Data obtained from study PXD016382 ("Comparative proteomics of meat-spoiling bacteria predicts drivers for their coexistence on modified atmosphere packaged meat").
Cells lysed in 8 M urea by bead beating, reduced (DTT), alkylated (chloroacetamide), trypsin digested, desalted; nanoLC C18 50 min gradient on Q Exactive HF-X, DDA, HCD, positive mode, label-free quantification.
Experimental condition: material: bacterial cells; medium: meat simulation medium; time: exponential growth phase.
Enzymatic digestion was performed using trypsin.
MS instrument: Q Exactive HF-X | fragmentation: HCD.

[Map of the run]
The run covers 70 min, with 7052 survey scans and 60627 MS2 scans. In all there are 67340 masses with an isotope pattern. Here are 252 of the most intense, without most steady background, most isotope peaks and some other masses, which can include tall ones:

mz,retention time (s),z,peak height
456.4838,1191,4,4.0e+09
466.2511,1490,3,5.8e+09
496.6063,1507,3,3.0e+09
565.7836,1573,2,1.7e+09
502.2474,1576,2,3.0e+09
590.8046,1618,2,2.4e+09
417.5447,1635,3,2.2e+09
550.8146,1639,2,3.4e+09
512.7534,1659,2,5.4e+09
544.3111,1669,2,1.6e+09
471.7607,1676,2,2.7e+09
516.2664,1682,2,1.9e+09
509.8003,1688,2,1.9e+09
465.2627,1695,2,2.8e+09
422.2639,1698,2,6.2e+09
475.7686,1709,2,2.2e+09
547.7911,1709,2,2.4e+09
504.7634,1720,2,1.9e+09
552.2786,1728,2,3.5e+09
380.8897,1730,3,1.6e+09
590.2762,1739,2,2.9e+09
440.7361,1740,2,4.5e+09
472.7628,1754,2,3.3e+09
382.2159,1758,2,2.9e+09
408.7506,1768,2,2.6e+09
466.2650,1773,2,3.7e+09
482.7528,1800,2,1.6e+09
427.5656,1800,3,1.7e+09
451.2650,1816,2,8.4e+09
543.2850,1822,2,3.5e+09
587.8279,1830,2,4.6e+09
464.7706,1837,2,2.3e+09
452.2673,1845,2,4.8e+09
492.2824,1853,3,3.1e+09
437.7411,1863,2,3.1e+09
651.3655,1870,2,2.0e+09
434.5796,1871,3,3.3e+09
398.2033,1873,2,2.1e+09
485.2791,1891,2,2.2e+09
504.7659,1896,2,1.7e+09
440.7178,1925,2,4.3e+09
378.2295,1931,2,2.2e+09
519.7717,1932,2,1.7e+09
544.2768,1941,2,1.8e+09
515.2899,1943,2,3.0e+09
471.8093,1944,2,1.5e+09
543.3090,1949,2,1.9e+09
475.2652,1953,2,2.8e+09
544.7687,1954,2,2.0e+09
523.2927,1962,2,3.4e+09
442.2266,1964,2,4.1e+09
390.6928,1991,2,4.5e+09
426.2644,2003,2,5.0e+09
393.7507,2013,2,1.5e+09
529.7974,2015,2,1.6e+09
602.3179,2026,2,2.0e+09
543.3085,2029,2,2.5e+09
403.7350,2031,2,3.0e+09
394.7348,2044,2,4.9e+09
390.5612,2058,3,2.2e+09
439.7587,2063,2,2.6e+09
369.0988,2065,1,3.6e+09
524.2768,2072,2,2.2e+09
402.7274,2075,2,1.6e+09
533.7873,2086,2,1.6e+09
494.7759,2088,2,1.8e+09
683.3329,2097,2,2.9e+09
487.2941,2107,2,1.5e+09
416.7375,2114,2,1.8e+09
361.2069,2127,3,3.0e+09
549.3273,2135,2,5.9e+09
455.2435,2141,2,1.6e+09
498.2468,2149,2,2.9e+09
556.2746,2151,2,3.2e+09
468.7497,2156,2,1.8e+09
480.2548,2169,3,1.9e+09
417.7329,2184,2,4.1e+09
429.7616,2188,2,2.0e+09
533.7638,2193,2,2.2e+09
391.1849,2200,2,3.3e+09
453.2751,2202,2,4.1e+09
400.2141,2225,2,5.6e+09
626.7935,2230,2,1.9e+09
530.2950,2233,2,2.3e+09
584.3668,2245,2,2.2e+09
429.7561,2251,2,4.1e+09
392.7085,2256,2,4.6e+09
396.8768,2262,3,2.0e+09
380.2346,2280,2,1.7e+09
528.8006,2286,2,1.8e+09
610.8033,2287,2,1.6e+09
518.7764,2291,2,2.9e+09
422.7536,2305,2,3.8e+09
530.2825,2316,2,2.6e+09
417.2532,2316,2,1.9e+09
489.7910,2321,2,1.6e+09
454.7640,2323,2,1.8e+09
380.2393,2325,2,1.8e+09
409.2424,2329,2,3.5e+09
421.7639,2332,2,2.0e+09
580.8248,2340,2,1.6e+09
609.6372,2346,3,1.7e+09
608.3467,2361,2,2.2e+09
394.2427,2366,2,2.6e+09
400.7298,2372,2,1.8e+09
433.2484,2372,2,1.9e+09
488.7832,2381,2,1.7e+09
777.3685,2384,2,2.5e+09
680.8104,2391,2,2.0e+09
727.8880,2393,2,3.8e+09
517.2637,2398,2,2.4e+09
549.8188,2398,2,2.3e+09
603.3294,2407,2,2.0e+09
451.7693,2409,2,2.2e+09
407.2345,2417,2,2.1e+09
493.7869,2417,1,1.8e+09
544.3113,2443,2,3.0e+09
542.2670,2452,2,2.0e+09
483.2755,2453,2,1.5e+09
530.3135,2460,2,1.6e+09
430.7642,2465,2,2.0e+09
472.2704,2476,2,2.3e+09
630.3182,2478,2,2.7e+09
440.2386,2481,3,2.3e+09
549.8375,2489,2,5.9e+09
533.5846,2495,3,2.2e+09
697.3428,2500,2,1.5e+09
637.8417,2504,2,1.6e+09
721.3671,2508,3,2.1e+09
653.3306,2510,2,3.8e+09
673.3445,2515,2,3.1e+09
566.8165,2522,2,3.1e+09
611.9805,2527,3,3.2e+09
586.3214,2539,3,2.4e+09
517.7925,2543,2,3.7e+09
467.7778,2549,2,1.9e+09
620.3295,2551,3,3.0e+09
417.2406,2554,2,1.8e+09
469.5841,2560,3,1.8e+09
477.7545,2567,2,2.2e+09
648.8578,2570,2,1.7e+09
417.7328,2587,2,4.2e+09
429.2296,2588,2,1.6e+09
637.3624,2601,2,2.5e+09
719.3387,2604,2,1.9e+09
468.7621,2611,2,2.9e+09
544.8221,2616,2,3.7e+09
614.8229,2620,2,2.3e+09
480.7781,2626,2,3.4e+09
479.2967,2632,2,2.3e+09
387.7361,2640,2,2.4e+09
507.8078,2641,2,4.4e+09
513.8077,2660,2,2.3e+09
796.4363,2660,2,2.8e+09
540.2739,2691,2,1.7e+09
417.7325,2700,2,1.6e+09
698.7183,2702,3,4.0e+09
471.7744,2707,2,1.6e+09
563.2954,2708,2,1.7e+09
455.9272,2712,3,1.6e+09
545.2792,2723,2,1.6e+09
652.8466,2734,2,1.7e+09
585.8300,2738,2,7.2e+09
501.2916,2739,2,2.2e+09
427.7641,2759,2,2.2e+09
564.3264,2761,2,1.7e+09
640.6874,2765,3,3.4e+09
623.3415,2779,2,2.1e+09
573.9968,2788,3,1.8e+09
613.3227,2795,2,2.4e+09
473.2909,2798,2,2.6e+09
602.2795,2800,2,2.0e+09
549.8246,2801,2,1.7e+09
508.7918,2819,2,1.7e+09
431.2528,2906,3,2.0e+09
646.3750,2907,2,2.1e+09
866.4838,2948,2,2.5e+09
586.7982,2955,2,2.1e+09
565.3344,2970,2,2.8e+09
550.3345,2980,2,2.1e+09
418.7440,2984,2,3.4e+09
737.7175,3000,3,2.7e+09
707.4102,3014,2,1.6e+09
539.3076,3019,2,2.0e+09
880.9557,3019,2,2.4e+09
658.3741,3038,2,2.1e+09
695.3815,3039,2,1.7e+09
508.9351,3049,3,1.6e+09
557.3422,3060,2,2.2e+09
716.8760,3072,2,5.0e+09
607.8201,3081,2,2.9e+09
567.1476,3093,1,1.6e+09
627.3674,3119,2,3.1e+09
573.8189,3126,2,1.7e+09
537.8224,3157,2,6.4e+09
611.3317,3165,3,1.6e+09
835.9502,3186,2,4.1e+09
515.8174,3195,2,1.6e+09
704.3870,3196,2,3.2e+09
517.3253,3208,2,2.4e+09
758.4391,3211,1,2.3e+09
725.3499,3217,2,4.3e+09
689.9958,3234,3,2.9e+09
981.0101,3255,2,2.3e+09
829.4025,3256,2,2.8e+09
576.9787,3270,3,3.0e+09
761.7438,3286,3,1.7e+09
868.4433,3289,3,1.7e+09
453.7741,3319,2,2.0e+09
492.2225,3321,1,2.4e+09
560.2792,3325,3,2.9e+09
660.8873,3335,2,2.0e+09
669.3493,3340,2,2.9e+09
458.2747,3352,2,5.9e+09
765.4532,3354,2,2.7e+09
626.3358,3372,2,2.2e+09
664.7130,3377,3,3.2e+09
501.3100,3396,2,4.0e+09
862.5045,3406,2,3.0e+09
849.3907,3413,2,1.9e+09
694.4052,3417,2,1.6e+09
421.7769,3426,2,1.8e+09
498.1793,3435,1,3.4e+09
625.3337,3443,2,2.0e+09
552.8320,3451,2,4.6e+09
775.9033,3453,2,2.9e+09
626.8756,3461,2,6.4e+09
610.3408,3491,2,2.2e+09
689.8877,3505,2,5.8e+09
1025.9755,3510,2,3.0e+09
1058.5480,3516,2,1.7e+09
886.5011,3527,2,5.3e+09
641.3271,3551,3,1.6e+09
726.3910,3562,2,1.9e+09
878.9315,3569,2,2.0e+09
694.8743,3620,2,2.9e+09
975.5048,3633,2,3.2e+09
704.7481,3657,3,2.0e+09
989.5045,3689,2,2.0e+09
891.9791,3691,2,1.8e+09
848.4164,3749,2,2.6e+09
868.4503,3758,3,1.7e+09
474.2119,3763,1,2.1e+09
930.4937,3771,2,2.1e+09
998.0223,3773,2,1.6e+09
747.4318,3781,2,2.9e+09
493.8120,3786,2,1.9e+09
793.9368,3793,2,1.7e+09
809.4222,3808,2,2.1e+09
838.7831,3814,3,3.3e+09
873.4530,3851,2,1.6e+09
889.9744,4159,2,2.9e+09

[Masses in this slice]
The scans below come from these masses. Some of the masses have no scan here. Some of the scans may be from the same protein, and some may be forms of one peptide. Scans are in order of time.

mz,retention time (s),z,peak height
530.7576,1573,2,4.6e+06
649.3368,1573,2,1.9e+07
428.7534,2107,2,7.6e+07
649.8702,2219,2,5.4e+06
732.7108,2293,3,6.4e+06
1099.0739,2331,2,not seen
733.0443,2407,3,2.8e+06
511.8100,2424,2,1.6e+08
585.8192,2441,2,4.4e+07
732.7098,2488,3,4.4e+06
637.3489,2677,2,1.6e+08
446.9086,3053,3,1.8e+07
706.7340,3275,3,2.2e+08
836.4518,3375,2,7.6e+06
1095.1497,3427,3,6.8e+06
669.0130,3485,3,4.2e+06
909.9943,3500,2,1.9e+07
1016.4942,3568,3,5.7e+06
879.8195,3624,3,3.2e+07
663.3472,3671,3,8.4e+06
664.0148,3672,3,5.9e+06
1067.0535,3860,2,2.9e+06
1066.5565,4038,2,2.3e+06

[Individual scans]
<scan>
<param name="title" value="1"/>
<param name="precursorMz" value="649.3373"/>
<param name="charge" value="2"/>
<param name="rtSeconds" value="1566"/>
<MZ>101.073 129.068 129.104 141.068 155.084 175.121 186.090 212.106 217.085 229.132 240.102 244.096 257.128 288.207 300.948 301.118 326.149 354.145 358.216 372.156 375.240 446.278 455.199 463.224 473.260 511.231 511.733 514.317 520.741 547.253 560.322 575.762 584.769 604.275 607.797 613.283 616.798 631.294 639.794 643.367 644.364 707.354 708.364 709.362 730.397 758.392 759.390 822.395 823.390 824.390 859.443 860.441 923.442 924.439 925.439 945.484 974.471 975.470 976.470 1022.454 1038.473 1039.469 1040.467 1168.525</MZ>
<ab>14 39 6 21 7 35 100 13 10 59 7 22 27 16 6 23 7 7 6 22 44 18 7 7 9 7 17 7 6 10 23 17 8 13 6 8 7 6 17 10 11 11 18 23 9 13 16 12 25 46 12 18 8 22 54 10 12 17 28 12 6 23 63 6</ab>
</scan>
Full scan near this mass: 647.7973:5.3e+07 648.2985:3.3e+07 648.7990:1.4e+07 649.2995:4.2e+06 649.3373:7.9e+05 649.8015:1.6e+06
Potential peptides:
1) [Gln->pyro-Glu]-QQISQTDRPNK (uncertain, 60%)
2) something else (uncertain, 40%)
Source protein: PadR family transcriptional regulator (KII88_00255, A0AB35FW89), if the peptide is right
Assignments: 514.317: y4, 730.397: y6, 945.484: y8, 240.102: b2, 212.106: a2

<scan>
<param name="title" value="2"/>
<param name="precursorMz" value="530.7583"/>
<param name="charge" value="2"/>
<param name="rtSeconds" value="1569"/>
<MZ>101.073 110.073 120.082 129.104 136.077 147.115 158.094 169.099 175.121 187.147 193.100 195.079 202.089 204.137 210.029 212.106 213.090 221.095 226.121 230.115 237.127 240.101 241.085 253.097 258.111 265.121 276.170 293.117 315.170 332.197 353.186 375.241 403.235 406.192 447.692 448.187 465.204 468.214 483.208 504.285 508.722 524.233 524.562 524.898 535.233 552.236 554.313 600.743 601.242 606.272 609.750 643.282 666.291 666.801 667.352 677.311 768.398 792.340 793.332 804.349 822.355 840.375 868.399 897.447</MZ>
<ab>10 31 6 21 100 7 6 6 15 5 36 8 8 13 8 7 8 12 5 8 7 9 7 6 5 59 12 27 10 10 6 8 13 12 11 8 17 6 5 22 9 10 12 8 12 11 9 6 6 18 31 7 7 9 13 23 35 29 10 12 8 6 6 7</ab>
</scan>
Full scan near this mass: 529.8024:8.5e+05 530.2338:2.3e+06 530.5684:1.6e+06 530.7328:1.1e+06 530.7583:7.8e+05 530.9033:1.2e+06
Potential peptides: unknown

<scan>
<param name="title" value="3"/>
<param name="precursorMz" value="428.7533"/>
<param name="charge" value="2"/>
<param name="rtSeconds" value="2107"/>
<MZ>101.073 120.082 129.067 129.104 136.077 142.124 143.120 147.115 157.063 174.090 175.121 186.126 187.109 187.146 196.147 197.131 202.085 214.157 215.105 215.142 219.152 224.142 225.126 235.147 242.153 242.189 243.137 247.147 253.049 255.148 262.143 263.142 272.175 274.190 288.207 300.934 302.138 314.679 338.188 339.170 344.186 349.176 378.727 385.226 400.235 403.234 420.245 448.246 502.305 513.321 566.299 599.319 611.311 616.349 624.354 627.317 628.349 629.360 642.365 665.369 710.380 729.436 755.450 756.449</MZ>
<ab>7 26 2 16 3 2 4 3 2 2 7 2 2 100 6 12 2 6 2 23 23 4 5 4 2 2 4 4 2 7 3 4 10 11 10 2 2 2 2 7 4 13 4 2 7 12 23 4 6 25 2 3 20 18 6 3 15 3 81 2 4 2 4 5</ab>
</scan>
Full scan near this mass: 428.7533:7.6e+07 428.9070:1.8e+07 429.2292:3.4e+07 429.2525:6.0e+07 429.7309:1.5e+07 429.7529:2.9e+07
Potential peptides:
1) TLEIQPR (secure, 99%)
Source protein: YlbG family protein (KII88_06895, A0AB35G0R8)
Assignments: 175.121: y1, 272.175: y2, 400.235: y3, 513.321: y4, 642.365: y5, 755.450: y6, 215.142: b2, 344.186: b3, 255.148: y2-NH3, 624.354: y5-H2O, 197.131: b2-H2O, 187.146: a2, 214.157: internal-IQ-CO, 225.126: internal-LE-H2O, 242.153: internal-IQ, 243.137: internal-LE, 101.073: Imm-Q

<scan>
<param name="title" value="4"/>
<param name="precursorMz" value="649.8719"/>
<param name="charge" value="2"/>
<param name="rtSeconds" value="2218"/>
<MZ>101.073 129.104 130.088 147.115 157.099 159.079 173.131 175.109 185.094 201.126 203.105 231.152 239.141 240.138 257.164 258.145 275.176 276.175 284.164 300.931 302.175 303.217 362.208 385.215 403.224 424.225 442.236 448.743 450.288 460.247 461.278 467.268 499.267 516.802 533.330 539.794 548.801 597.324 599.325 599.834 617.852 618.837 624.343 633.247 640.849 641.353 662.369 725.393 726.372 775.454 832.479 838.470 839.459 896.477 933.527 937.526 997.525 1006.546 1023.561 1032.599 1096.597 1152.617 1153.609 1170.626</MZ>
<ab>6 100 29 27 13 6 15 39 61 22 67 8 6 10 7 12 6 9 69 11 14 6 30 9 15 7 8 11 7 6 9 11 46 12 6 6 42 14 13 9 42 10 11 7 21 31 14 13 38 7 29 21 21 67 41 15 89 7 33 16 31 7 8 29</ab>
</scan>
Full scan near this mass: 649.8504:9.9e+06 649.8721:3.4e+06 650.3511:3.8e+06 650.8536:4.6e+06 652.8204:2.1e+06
Potential peptides:
1) KFGQLTYVSQK (probable, 90%)
Source protein: YlbG family protein (KII88_06895, A0AB35G0R8)
Assignments: 147.115: y1, 275.176: y2, 362.208: y3, 461.278: y4, 624.343: y5, 725.393: y6, 838.470: y7, 1023.561: y9, 1170.626: y10, 276.175: b2, 937.526: b8, 1152.617: b10, 129.104: y1-H2O, 130.088: y1-NH3, 257.164: y2-H2O, 258.145: y2-NH3, 1153.609: y10-NH3, 1006.546: b9-H2O, 641.353: parent-NH3²⁺, 101.073: Imm-Q

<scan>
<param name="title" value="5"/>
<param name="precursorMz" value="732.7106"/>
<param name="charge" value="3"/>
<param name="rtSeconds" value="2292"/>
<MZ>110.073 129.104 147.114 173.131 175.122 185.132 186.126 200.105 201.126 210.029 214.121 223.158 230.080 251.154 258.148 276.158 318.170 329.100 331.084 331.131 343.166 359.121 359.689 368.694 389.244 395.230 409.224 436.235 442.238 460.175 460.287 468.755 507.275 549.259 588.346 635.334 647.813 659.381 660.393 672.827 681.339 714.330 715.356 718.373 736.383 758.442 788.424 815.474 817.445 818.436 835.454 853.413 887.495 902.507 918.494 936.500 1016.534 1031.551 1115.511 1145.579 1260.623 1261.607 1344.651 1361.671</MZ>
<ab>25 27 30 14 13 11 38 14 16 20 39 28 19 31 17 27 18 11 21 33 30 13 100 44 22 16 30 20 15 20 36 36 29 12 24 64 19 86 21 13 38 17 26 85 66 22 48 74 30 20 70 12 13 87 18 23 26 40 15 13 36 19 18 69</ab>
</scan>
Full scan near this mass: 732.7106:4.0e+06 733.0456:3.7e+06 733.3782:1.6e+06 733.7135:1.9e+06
Potential peptides:
1) HIANAQTVTNN[Deamidated]ESGVAQAIEK (uncertain, 50%)
2) HIANAQTVTN[Deamidated]NESGVAQAIEK (uncertain, 45%)
The doubt is over which residue is modified.
Source protein: Cof-type HAD-IIB family hydrolase (KII88_08440, A0AB35G147)
Assignments, taking the likeliest candidate: 147.114: y1, 276.158: y2, 389.244: y3, 460.287: y4, 588.346: y5, 659.381: y6, 815.474: y8, 902.507: y9, 1031.551: y10, 1260.623: y12, 1361.671: y13, 681.339: y13²⁺, 251.154: b2, 436.235: b4, 507.275: b5, 635.334: b6, 318.170: b6²⁺, 736.383: b7, 368.694: b7²⁺, 835.454: b8, 936.500: b9, 468.755: b9²⁺, 647.813: b12²⁺, 129.104: y1-H2O, 258.148: y2-H2O, 1344.651: y13-NH3, 672.827: y13-NH3²⁺, 718.373: b7-H2O, 359.689: b7-H2O²⁺, 817.445: b8-H2O, 409.224: b8-H2O²⁺, 918.494: b9-H2O, 223.158: a2, 173.131: internal-TV-CO, 185.132: internal-IA, 200.105: internal-AQ, 201.126: internal-TV, 230.080: internal-NN[Deamidated], 331.131: internal-TNN[Deamidated], 359.121: internal-NN[Deamidated]E, 442.238: internal-QAIE, 460.175: internal-TNN[Deamidated]E, 110.073: Imm-H

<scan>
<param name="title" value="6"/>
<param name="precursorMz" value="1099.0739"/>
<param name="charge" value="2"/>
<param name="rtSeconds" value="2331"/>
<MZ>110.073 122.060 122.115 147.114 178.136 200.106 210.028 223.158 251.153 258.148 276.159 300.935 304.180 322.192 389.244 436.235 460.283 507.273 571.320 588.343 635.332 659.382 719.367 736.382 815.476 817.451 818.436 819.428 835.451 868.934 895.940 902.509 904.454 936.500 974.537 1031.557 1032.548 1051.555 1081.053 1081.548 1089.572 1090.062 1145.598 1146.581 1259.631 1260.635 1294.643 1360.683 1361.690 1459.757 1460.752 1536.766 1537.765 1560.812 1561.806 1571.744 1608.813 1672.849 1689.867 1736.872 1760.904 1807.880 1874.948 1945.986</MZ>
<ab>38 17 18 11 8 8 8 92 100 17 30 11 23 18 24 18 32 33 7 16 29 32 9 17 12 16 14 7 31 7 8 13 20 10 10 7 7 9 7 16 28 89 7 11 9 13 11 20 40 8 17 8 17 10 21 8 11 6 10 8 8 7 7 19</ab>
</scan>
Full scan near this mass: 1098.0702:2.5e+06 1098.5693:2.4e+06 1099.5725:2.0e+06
Potential peptides:
1) HIANAQTVTNNESGVAQAIEK via the M+2 peak (favoured, 80%)
2) HIANAQTVTNN[Deamidated]ESGVAQAIEK via the M+1 peak (outside chance, 15%)
The extra dalton could be deamidation or an isotope peak.
Source protein: Cof-type HAD-IIB family hydrolase (KII88_08440, A0AB35G147)
Assignments, taking the likeliest candidate: 147.114: y1, 276.159: y2, 389.244: y3, 460.283: y4, 588.343: y5, 659.382: y6, 815.476: y8, 902.509: y9, 1031.557: y10, 1145.598: y11, 1259.631: y12, 1360.683: y13, 1459.757: y14, 1560.812: y15, 251.153: b2, 322.192: b3, 436.235: b4, 507.273: b5, 635.332: b6, 736.382: b7, 835.451: b8, 936.500: b9, 1536.766: b15, 258.148: y2-H2O, 571.320: y5-NH3, 304.180: b3-H2O, 1146.581: b11-H2O, 223.158: a2, 200.106: internal-AQ, 110.073: Imm-H, 1260.635: y12 13C, 1361.690: y13 13C, 1460.752: y14 13C, 1537.765: b15 13C, 1561.806: y15 13C

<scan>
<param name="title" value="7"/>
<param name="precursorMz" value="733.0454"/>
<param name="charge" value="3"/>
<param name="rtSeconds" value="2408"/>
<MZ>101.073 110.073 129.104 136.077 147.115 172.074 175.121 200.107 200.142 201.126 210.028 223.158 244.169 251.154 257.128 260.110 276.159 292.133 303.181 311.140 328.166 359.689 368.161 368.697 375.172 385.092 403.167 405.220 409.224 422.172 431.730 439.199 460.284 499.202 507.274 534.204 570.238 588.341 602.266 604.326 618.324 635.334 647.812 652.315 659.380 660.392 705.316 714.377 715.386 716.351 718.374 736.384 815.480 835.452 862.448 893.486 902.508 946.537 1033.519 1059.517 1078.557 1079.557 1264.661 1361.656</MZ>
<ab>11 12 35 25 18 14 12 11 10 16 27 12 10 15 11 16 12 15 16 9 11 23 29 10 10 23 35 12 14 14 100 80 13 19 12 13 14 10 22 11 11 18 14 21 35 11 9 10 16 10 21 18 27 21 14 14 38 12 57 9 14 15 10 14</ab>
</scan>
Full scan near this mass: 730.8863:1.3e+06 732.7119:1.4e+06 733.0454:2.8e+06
Potential peptides:
1) HIANAQTVTN[Deamidated]NESGVAQAIEK via the M+1 peak (favoured, 80%)
2) HIANAQTVTNN[Deamidated]ESGVAQAIEK via the M+1 peak (outside chance, 10%)
Source protein: Cof-type HAD-IIB family hydrolase (KII88_08440, A0AB35G147)
Assignments, taking the likeliest candidate: 147.115: y1, 276.159: y2, 460.284: y4, 588.341: y5, 659.380: y6, 815.480: y8, 902.508: y9, 251.154: b2, 507.274: b5, 635.334: b6, 736.384: b7, 368.697: b7²⁺, 835.452: b8, 647.812: b12²⁺, 129.104: y1-H2O, 718.374: b7-H2O, 359.689: b7-H2O²⁺, 409.224: b8-H2O²⁺, 1033.519: b10-H2O, 223.158: a2, 257.128: internal-ANA, 101.073: Imm-Q, 110.073: Imm-H

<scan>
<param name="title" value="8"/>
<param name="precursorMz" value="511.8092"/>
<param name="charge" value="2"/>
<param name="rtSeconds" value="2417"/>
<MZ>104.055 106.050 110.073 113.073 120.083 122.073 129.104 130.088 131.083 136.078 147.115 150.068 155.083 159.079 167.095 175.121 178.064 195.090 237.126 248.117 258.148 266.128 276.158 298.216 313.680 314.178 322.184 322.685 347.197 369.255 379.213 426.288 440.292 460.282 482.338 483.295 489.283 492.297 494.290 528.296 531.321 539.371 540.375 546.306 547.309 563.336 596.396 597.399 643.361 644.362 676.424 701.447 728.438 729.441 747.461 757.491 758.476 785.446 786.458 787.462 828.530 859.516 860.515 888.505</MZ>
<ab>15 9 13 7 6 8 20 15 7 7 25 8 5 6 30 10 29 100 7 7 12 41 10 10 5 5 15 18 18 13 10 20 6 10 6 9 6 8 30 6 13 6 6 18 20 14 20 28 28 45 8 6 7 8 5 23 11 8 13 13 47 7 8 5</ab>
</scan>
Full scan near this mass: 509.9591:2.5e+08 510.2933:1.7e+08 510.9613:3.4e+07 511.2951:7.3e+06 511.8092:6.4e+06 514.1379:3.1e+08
Potential peptides:
1) GHALLALAEK (secure, 99%)
Source protein: Cof-type HAD-IIB family hydrolase (KII88_08440, A0AB35G147)
Assignments: 147.115: y1, 276.158: y2, 347.197: y3, 460.282: y4, 531.321: y5, 757.491: y7, 828.530: y8, 483.295: y9²⁺, 195.090: b2, 266.128: b3, 379.213: b4, 492.297: b5, 563.336: b6, 676.424: b7, 747.461: b8, 129.104: y1-H2O, 130.088: y1-NH3, 258.148: y2-H2O, 248.117: b3-H2O, 167.095: a2, 298.216: internal-ALL, 369.255: internal-ALLA, 110.073: Imm-H

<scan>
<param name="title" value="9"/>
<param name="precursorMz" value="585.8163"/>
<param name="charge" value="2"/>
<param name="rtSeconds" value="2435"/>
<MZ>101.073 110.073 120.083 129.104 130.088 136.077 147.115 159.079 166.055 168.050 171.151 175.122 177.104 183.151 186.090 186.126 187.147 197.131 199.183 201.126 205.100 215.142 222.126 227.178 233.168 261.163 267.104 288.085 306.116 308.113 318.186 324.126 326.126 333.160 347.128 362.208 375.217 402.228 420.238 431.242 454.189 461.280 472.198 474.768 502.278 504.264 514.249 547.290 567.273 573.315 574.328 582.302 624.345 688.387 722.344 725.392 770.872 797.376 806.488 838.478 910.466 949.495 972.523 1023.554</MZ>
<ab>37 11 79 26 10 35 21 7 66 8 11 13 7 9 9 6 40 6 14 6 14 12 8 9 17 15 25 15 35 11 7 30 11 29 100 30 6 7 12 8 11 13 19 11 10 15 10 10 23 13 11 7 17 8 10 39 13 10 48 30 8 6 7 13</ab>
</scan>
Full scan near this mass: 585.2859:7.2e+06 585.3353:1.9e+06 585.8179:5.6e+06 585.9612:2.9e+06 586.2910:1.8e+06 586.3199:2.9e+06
Relative to scan 4, the neutral mass is about 128.11 Da lighter. Recurring here: scan 4's y1, y3, y4, y5, y6, y7 and y9.
Potential peptides:
1) FGQLTYVSQK (secure, 99%)
Source protein: YlbG family protein (KII88_06895, A0AB35G0R8)
Assignments: 147.115: y1, 362.208: y3, 461.280: y4, 624.345: y5, 725.392: y6, 838.478: y7, 1023.554: y9, 205.100: b2, 333.160: b3, 547.290: b5, 129.104: y1-H2O, 130.088: y1-NH3, 474.768: y8-H2O²⁺, 177.104: a2, 101.073: Imm-Q, 120.083: Imm-F, 136.077: Imm-Y

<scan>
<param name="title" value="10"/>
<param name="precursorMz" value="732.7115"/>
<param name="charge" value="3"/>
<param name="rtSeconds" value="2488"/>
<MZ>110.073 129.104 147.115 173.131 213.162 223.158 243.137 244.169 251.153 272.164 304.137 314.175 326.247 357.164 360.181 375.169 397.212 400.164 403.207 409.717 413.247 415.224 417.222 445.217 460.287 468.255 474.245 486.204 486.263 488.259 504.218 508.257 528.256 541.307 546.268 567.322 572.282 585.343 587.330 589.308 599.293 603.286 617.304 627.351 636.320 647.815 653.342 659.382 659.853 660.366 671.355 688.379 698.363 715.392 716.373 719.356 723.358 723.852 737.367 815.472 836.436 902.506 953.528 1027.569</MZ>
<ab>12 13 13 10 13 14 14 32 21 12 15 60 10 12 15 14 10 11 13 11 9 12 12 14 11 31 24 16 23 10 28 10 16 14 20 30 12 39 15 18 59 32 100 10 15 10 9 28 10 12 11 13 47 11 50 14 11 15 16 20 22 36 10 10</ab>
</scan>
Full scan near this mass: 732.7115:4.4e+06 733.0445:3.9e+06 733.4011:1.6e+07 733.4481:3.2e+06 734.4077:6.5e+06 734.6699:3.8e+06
Potential peptides:
1) HIAN[Deamidated]AQTVTNNESGVAQAIEK (probable, 85%)
2) something else (outside chance, 15%)
Source protein: Cof-type HAD-IIB family hydrolase (KII88_08440, A0AB35G147)
Assignments: 147.115: y1, 460.287: y4, 659.382: y6, 815.472: y8, 902.506: y9, 251.153: b2, 508.257: b5, 636.320: b6, 737.367: b7, 836.436: b8, 647.815: b12²⁺, 129.104: y1-H2O, 719.356: b7-H2O, 360.181: b7-H2O²⁺, 409.717: b8-H2O²⁺, 223.158: a2, 314.175: internal-AIE, 110.073: Imm-H

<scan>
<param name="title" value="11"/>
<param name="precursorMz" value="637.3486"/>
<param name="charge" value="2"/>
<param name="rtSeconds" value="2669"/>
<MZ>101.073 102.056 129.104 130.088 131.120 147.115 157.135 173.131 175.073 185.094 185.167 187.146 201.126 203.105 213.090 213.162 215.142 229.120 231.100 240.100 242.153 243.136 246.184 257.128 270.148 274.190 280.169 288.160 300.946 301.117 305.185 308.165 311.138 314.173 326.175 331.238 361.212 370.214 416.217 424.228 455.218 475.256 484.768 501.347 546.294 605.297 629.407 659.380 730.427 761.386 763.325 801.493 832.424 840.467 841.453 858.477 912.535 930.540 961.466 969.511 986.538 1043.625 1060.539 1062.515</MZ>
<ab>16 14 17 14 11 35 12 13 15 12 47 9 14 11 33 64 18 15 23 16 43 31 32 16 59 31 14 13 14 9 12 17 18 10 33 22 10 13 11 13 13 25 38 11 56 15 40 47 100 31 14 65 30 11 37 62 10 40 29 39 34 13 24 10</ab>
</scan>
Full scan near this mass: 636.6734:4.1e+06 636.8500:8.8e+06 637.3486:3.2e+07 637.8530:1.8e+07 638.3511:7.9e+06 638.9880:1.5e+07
Potential peptides:
1) SSIQQALANDVK (secure, 99%)
Source protein: Cof-type HAD-IIB family hydrolase (KII88_08440, A0AB35G147)
Assignments: 147.115: y1, 246.184: y2, 361.212: y3, 475.256: y4, 546.294: y5, 659.380: y6, 858.477: y8, 986.538: y9, 175.073: b2, 288.160: b3, 416.217: b4, 129.104: y1-H2O, 130.088: y1-NH3, 840.467: y8-H2O, 841.453: y8-NH3, 969.511: y9-NH3, 484.768: y9-H2O²⁺, 270.148: b3-H2O, 301.117: internal-AND, 370.214: internal-IQQ, 101.073: Imm-Q
Another precursor seems to contribute: VLVEAGVSEDVR (2+, m/z 636.85): 213.162: b2, 274.190: y2, 605.297: y5, 761.386: y7, 832.424: y8, 961.466: y9, 1060.539: y10

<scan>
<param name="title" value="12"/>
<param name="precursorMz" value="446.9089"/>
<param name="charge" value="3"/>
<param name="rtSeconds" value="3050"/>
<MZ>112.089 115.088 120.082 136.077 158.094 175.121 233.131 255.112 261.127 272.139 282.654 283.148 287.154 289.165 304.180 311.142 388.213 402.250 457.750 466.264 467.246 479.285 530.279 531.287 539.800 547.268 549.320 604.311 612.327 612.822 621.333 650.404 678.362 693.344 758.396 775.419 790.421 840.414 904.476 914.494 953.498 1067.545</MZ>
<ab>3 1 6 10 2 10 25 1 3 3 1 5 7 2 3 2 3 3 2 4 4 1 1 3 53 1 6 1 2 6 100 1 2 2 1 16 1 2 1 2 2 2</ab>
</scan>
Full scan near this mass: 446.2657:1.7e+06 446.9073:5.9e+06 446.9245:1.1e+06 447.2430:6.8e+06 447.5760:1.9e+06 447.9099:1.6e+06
Potential peptides: no confident match

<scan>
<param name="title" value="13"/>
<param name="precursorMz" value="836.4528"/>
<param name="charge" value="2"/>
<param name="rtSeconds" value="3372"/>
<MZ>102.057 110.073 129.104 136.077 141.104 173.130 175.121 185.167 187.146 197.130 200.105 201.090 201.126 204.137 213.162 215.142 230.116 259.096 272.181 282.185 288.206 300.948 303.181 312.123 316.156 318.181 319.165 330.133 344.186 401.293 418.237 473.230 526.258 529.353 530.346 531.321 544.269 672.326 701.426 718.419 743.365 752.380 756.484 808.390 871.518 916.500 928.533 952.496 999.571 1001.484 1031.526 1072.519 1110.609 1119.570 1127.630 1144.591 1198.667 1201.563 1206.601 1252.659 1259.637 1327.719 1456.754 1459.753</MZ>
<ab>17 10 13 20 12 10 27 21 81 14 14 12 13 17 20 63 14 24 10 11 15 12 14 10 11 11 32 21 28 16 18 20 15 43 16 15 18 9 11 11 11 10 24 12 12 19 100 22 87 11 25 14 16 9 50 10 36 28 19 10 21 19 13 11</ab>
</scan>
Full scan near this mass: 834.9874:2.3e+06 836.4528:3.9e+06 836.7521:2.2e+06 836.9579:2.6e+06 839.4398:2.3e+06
Potential peptides:
1) TLEEAQAGDNIGALLR via the M+1 peak (probable, 90%)
Source protein: Elongation factor Tu (tuf, A0AB35FZS1)
Assignments: 175.121: y1, 288.206: y2, 401.293: y3, 529.353: y5, 756.484: y7, 871.518: y8, 928.533: y9, 999.571: y10, 1127.630: y11, 1198.667: y12, 1327.719: y13, 1456.754: y14, 215.142: b2, 344.186: b3, 473.230: b4, 544.269: b5, 672.326: b6, 743.365: b7, 1110.609: y11-NH3, 197.130: b2-H2O, 526.258: b5-H2O, 187.146: a2, 200.105: internal-AQ, 201.090: internal-EA, 259.096: internal-EE, 312.123: internal-EEA-H2O, 330.133: internal-EEA, 102.057: Imm-E

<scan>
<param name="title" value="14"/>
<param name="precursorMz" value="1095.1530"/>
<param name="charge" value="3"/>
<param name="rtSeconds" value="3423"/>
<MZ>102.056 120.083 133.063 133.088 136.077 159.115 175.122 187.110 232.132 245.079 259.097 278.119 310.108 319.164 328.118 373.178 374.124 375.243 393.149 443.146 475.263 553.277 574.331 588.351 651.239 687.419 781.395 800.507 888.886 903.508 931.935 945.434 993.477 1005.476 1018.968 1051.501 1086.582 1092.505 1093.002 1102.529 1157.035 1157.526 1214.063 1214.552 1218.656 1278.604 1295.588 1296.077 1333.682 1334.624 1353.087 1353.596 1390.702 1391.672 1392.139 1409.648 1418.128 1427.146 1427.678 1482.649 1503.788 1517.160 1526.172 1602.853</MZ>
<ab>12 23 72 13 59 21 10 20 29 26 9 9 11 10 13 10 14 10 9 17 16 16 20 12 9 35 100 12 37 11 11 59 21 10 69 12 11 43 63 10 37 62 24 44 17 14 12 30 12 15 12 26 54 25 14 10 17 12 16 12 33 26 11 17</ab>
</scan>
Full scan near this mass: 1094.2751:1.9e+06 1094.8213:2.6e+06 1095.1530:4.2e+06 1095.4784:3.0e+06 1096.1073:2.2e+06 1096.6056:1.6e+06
Potential peptides:
1) SPRPDIDPDLGDMHDDIFFENYDEESVN via the M+2 peak (favoured, 65%)
2) SPRPDIDPDLGDMHDDIFFEN[Deamidated]YDEESVN via the M+1 peak (outside chance, 35%)
The extra dalton could be deamidation or an isotope peak.
Source protein: YlbG family protein (KII88_06895, A0AB35G0R8)
Assignments, taking the likeliest candidate: 133.063: y1, 232.132: y2, 319.164: y3, 553.277: b5, 781.395: b7, 993.477: b9, 1278.604: b12, 1409.648: b13, 888.886: b16²⁺, 945.434: b17²⁺, 1018.968: b18²⁺, 1092.505: b19²⁺, 1157.035: b20²⁺, 1214.063: b21²⁺, 1295.588: b22²⁺, 1353.087: b23²⁺, 1517.160: b26-NH3²⁺, 328.118: internal-DPD, 374.124: internal-DEE, 393.149: internal-NYD, 102.056: Imm-E, 120.083: Imm-F, 136.077: Imm-Y, 1093.002: b19²⁺ 13C, 1353.596: b23²⁺ 13C

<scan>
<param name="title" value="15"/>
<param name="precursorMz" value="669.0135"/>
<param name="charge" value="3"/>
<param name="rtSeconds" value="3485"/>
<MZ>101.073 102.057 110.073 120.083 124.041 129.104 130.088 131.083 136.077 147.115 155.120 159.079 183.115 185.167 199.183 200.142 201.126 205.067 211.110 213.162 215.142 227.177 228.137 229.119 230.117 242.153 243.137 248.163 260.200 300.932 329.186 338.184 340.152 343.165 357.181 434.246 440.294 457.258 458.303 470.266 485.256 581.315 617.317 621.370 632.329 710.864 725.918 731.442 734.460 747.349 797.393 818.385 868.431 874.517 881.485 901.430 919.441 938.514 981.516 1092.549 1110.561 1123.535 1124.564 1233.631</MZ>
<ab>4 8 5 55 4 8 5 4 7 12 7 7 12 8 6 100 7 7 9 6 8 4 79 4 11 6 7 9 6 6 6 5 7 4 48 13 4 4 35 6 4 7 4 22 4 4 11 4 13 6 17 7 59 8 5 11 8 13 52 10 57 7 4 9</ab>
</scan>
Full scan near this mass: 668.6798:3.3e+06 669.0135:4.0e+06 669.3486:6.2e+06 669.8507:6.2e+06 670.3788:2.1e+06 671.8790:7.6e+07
Potential peptides:
1) LSHFFDATFGM[Oxidation]IYPTLK via the M+1 peak (secure, 99%)
Source protein: PadR family transcriptional regulator (KII88_00255, A0AB35FW89)
Assignments: 147.115: y1, 260.200: y2, 458.303: y4, 621.370: y5, 734.460: y6, 881.485: y7, 938.514: y8, 201.126: b2, 338.184: b3, 485.256: b4, 632.329: b5, 747.349: b6, 818.385: b7, 919.441: b8, 1123.535: b10, 129.104: y1-H2O, 130.088: y1-NH3, 440.294: y4-H2O, 874.517: y8-CH4SO, 183.115: b2-H2O, 901.430: b8-H2O, 457.258: a4, 110.073: Imm-H, 120.083: Imm-F, 136.077: Imm-Y

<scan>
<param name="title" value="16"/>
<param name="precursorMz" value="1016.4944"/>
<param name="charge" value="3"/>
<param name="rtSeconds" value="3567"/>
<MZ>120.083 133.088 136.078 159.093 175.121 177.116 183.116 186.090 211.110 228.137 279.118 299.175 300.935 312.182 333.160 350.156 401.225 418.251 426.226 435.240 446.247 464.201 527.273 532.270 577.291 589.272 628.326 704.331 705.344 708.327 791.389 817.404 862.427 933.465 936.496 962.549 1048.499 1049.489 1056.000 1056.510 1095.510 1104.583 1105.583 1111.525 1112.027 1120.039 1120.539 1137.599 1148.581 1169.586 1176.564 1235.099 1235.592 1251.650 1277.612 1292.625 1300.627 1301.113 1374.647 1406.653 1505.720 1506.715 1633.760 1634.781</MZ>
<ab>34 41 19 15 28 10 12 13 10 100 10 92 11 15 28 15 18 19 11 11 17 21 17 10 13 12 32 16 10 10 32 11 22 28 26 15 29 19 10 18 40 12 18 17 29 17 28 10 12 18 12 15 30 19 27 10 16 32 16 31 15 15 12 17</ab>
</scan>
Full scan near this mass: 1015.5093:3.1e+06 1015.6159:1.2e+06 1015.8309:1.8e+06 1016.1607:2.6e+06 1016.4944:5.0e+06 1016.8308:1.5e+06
Potential peptides:
1) INAFMMVQNTYVQVETQDAAYTTNHR via the M+2 peak (secure, 98%)
Source protein: Cof-type HAD-IIB family hydrolase (KII88_08440, A0AB35G147)
Assignments: 175.121: y1, 312.182: y2, 426.226: y3, 527.273: y4, 628.326: y5, 791.389: y6, 862.427: y7, 933.465: y8, 1048.499: y9, 1176.564: y10, 1277.612: y11, 1406.653: y12, 1505.720: y13, 1633.760: y14, 817.404: y14²⁺, 1056.000: y18²⁺, 1120.039: y19²⁺, 1169.586: y20²⁺, 1235.099: y21²⁺, 1300.627: y22²⁺, 228.137: b2, 299.175: b3, 446.247: b4, 577.291: b5, 708.327: b6, 1111.525: y19-NH3²⁺, 211.110: b2-NH3, 418.251: a4, 186.090: internal-NA, 279.118: internal-FM, 333.160: internal-NAF, 350.156: internal-AFM, 464.201: internal-NAFM, 120.083: Imm-F, 136.078: Imm-Y, 1056.510: y18²⁺ 13C, 1112.027: y19-NH3²⁺ 13C, 1120.539: y19²⁺ 13C, 1235.592: y21²⁺ 13C, 1506.715: y13 13C

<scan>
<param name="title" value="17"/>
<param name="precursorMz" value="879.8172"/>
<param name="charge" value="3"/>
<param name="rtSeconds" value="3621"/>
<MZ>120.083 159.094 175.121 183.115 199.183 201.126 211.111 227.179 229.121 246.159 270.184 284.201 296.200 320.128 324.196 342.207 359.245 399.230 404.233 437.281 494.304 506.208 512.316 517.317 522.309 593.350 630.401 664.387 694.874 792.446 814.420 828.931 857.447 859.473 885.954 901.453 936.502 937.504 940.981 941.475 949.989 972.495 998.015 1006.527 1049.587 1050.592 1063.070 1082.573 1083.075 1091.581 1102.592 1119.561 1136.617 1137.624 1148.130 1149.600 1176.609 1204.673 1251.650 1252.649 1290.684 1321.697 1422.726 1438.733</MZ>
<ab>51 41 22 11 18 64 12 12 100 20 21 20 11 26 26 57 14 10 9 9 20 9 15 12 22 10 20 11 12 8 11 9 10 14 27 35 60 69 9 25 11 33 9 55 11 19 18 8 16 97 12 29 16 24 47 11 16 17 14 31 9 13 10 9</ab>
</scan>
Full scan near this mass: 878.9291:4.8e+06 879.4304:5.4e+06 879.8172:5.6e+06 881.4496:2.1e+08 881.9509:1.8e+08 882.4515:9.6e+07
Potential peptides:
1) EVILGILQGGPHTGYEINDILQTR via the M+1 peak (secure, 99%)
Source protein: PadR family transcriptional regulator (KII88_00255, A0AB35FW89)
Assignments: 175.121: y1, 404.233: y3, 517.317: y4, 630.401: y5, 859.473: y7, 1321.697: y11, 828.931: y14²⁺, 857.447: y15²⁺, 885.954: y16²⁺, 949.989: y17²⁺, 1006.527: y18²⁺, 1063.070: y19²⁺, 1091.581: y20²⁺, 1148.130: y21²⁺, 1204.673: y22²⁺, 229.121: b2, 342.207: b3, 512.316: b5, 940.981: y17-H2O²⁺, 941.475: y17-NH3²⁺, 998.015: y18-NH3²⁺, 1082.573: y20-H2O²⁺, 1083.075: y20-NH3²⁺, 211.111: b2-H2O, 324.196: b3-H2O, 437.281: b4-H2O, 494.304: b5-H2O, 937.504: b18-H2O²⁺, 201.126: a2, 199.183: internal-IL-CO, 227.179: internal-IL, 284.201: internal-ILG

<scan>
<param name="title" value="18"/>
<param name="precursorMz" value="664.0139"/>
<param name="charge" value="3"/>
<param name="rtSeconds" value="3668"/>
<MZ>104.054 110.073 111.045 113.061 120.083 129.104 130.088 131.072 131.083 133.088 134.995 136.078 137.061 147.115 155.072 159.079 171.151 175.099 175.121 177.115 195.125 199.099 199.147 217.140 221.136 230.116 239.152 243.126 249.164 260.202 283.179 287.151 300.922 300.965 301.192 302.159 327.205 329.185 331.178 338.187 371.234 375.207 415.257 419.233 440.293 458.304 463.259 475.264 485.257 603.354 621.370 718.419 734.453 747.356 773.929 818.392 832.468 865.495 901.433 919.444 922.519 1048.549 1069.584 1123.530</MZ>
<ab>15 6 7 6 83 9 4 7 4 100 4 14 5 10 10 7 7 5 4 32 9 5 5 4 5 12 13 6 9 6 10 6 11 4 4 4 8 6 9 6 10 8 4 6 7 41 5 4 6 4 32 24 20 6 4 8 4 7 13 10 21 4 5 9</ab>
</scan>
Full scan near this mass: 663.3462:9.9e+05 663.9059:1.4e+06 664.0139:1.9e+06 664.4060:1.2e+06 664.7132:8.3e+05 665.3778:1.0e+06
Potential peptides:
1) LSHFFDATFGMIYPTLK via the M+2 peak (secure, 99%)
Source protein: PadR family transcriptional regulator (KII88_00255, A0AB35FW89)
Assignments: 147.115: y1, 260.202: y2, 458.304: y4, 621.370: y5, 734.453: y6, 865.495: y7, 922.519: y8, 1069.584: y9, 338.187: b3, 485.257: b4, 747.356: b6, 818.392: b7, 919.444: b8, 1123.530: b10, 129.104: y1-H2O, 130.088: y1-NH3, 440.293: y4-H2O, 603.354: y5-H2O, 901.433: b8-H2O, 302.159: internal-GMI, 475.264: internal-IYPT, 104.054: Imm-M, 110.073: Imm-H, 120.083: Imm-F, 136.078: Imm-Y

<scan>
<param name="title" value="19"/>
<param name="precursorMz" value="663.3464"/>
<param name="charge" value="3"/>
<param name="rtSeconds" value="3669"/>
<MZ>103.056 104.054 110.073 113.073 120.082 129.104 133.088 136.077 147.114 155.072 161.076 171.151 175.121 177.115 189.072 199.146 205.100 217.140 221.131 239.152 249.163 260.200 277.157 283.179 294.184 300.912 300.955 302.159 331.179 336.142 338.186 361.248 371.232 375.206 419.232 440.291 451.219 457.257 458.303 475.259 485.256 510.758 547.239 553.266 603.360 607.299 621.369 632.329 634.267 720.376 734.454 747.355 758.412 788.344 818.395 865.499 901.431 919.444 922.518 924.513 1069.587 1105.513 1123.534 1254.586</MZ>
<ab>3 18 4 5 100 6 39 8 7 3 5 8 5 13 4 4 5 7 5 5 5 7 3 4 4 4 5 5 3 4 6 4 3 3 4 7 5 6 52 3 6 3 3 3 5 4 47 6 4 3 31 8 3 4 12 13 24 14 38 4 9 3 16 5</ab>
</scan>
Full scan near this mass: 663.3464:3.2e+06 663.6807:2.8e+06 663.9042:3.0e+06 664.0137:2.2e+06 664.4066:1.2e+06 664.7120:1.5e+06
Potential peptides:
1) LSHFFDATFGMIYPTLK (secure, 99%)
Source protein: PadR family transcriptional regulator (KII88_00255, A0AB35FW89)
Assignments: 147.114: y1, 260.200: y2, 361.248: y3, 458.303: y4, 621.369: y5, 734.454: y6, 865.499: y7, 922.518: y8, 1069.587: y9, 338.186: b3, 485.256: b4, 632.329: b5, 747.355: b6, 818.395: b7, 919.444: b8, 1123.534: b10, 1254.586: b11, 129.104: y1-H2O, 440.291: y4-H2O, 603.360: y5-H2O, 901.431: b8-H2O, 451.219: b8-H2O²⁺, 1105.513: b10-H2O, 553.266: b10-H2O²⁺, 161.076: internal-GM-CO, 189.072: internal-GM, 205.100: internal-FG, 249.163: internal-IY-CO, 277.157: internal-IY, 302.159: internal-GMI, 336.142: internal-FGM, 475.259: internal-IYPT, 547.239: internal-HFFD, 104.054: Imm-M, 110.073: Imm-H, 120.082: Imm-F, 136.077: Imm-Y

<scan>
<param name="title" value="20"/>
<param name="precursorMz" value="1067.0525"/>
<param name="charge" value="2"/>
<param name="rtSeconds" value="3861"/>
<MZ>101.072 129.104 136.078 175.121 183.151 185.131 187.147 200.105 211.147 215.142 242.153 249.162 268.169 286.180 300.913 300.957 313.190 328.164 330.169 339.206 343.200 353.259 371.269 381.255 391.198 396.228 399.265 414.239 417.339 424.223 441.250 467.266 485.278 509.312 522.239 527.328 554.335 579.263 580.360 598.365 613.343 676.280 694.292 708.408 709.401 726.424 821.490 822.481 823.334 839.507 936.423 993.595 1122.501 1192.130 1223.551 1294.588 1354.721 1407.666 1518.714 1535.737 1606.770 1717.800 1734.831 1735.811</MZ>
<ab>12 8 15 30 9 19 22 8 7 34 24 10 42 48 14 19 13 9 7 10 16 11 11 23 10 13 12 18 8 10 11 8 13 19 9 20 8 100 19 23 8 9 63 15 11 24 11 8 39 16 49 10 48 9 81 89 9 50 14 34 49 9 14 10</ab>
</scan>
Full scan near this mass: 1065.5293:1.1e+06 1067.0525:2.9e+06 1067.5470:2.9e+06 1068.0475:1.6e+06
Potential peptides:
1) LATLQAQLATWLEN[Deamidated]GMTDR (secure, 99%)
Source protein: PadR family transcriptional regulator (KII88_00255, A0AB35FW89)
Assignments: 175.121: y1, 391.198: y3, 522.239: y4, 579.263: y5, 694.292: y6, 823.334: y7, 936.423: y8, 1122.501: y9, 1223.551: y10, 1294.588: y11, 1407.666: y12, 1535.737: y13, 1606.770: y14, 1734.831: y15, 185.131: b2, 286.180: b3, 399.265: b4, 527.328: b5, 598.365: b6, 726.424: b7, 839.507: b8, 676.280: y6-H2O, 1518.714: y13-NH3, 1717.800: y15-NH3, 268.169: b3-H2O, 381.255: b4-H2O, 509.312: b5-H2O, 708.408: b7-H2O, 709.401: b7-NH3, 821.490: b8-H2O, 822.481: b8-NH3, 371.269: a4, 187.147: internal-TL-CO, 200.105: internal-QA, 215.142: internal-TL, 242.153: internal-LQ, 313.190: internal-LQA, 328.164: internal-QAQ, 343.200: internal-TLQ, 414.239: internal-ATLQ, 441.250: internal-LQAQ, 101.072: Imm-Q

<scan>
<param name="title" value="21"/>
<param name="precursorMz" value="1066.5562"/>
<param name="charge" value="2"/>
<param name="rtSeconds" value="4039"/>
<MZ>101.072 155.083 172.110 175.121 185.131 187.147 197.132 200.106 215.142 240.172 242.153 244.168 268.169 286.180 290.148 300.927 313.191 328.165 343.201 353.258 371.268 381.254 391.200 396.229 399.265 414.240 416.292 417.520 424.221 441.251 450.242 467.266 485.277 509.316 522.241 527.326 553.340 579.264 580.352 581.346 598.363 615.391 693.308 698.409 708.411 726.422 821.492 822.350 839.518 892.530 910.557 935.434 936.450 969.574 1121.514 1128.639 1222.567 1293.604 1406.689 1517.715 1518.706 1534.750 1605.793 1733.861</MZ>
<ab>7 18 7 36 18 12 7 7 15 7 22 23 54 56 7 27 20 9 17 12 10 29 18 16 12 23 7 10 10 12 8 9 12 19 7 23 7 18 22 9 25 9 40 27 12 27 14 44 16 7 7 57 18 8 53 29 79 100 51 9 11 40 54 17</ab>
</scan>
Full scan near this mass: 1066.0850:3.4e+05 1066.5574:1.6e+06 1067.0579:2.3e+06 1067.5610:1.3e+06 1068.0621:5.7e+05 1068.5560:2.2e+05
Compared with scan 20, the neutral mass is about 0.99 Da lighter. Shared peaks include that scan's b4, b5, b6, b7, y1, y3, y4 and y5. Moved by the same mass: scan 20's y6 to 693.308, y7 to 822.350, y8 to 935.434, y9 to 1121.514, y10 to 1222.567.
Potential peptides:
1) LATLQAQLATWLENGMTDR (secure, 99%)
Source protein: PadR family transcriptional regulator (KII88_00255, A0AB35FW89)
Assignments: 175.121: y1, 290.148: y2, 391.200: y3, 522.241: y4, 579.264: y5, 693.308: y6, 822.350: y7, 935.434: y8, 1121.514: y9, 1222.567: y10, 1293.604: y11, 1406.689: y12, 1534.750: y13, 1605.793: y14, 1733.861: y15, 185.131: b2, 286.180: b3, 399.265: b4, 527.326: b5, 598.363: b6, 726.422: b7, 1517.715: y13-NH3, 268.169: b3-H2O, 381.254: b4-H2O, 509.316: b5-H2O, 580.352: b6-H2O, 708.411: b7-H2O, 821.492: b8-H2O, 892.530: b9-H2O, 371.268: a4, 172.110: internal-QA-CO, 187.147: internal-TL-CO, 197.132: internal-TL-H2O, 200.106: internal-QA, 215.142: internal-TL, 242.153: internal-LQ, 313.191: internal-LQA, 328.165: internal-QAQ, 343.201: internal-TLQ, 414.240: internal-ATLQ, 441.251: internal-LQAQ, 101.072: Imm-Q, 1518.706: y13-NH3 13C

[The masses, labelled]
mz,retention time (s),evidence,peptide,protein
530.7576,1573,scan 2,unassigned,-
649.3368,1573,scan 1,[Gln->pyro-Glu]-QQISQTDRPNK (uncertain),"PadR family transcriptional regulator (A0AB35FW89), if the peptide is right"
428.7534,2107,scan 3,TLEIQPR,YlbG family protein (A0AB35G0R8)
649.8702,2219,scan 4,KFGQLTYVSQK,YlbG family protein (A0AB35G0R8)
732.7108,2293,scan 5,HIANAQTVTNN[Deamidated]ESGVAQAIEK (site uncertain),Cof-type HAD-IIB family hydrolase (A0AB35G147)
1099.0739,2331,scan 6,HIANAQTVTNNESGVAQAIEK via the M+2 peak (uncertain),Cof-type HAD-IIB family hydrolase (A0AB35G147)
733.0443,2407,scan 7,HIANAQTVTN[Deamidated]NESGVAQAIEK via the M+1 peak (uncertain),Cof-type HAD-IIB family hydrolase (A0AB35G147)
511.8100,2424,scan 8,GHALLALAEK,Cof-type HAD-IIB family hydrolase (A0AB35G147)
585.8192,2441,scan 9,FGQLTYVSQK,YlbG family protein (A0AB35G0R8)
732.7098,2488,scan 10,HIAN[Deamidated]AQTVTNNESGVAQAIEK,Cof-type HAD-IIB family hydrolase (A0AB35G147)
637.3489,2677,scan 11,SSIQQALANDVK,Cof-type HAD-IIB family hydrolase (A0AB35G147)
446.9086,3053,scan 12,unassigned,-
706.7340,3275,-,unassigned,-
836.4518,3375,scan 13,TLEEAQAGDNIGALLR via the M+1 peak,tuf
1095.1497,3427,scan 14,SPRPDIDPDLGDMHDDIFFENYDEESVN via the M+2 peak (uncertain),YlbG family protein (A0AB35G0R8)
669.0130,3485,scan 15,LSHFFDATFGM[Oxidation]IYPTLK via the M+1 peak,PadR family transcriptional regulator (A0AB35FW89)
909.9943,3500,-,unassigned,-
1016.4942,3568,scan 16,INAFMMVQNTYVQVETQDAAYTTNHR via the M+2 peak,Cof-type HAD-IIB family hydrolase (A0AB35G147)
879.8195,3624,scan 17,EVILGILQGGPHTGYEINDILQTR via the M+1 peak,PadR family transcriptional regulator (A0AB35FW89)
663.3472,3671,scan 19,LSHFFDATFGMIYPTLK,PadR family transcriptional regulator (A0AB35FW89)
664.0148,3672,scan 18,LSHFFDATFGMIYPTLK via the M+2 peak,PadR family transcriptional regulator (A0AB35FW89)
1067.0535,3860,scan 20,LATLQAQLATWLEN[Deamidated]GMTDR,PadR family transcriptional regulator (A0AB35FW89)
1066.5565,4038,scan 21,LATLQAQLATWLENGMTDR,PadR family transcriptional regulator (A0AB35FW89)

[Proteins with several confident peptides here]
- Scans 3, 4, 9 and 14: 4 peptides of YlbG family protein (KII88_06895, A0AB35G0R8). These scans cover residues 2-8, 26-36 and 68-95 of its 95 residues.
- Scans 5, 6, 7, 8, 10, 11 and 16: 4 peptides of Cof-type HAD-IIB family hydrolase (KII88_08440, A0AB35G147). These scans cover residues 28-39, 97-122, 199-208 and 247-267 of its 272 residues.
- Scans 15, 17, 18, 19, 20 and 21: 3 peptides of PadR family transcriptional regulator (KII88_00255, A0AB35FW89). These scans cover residues 7-47 and 128-146 of its 174 residues. Scan 1 may belong here too.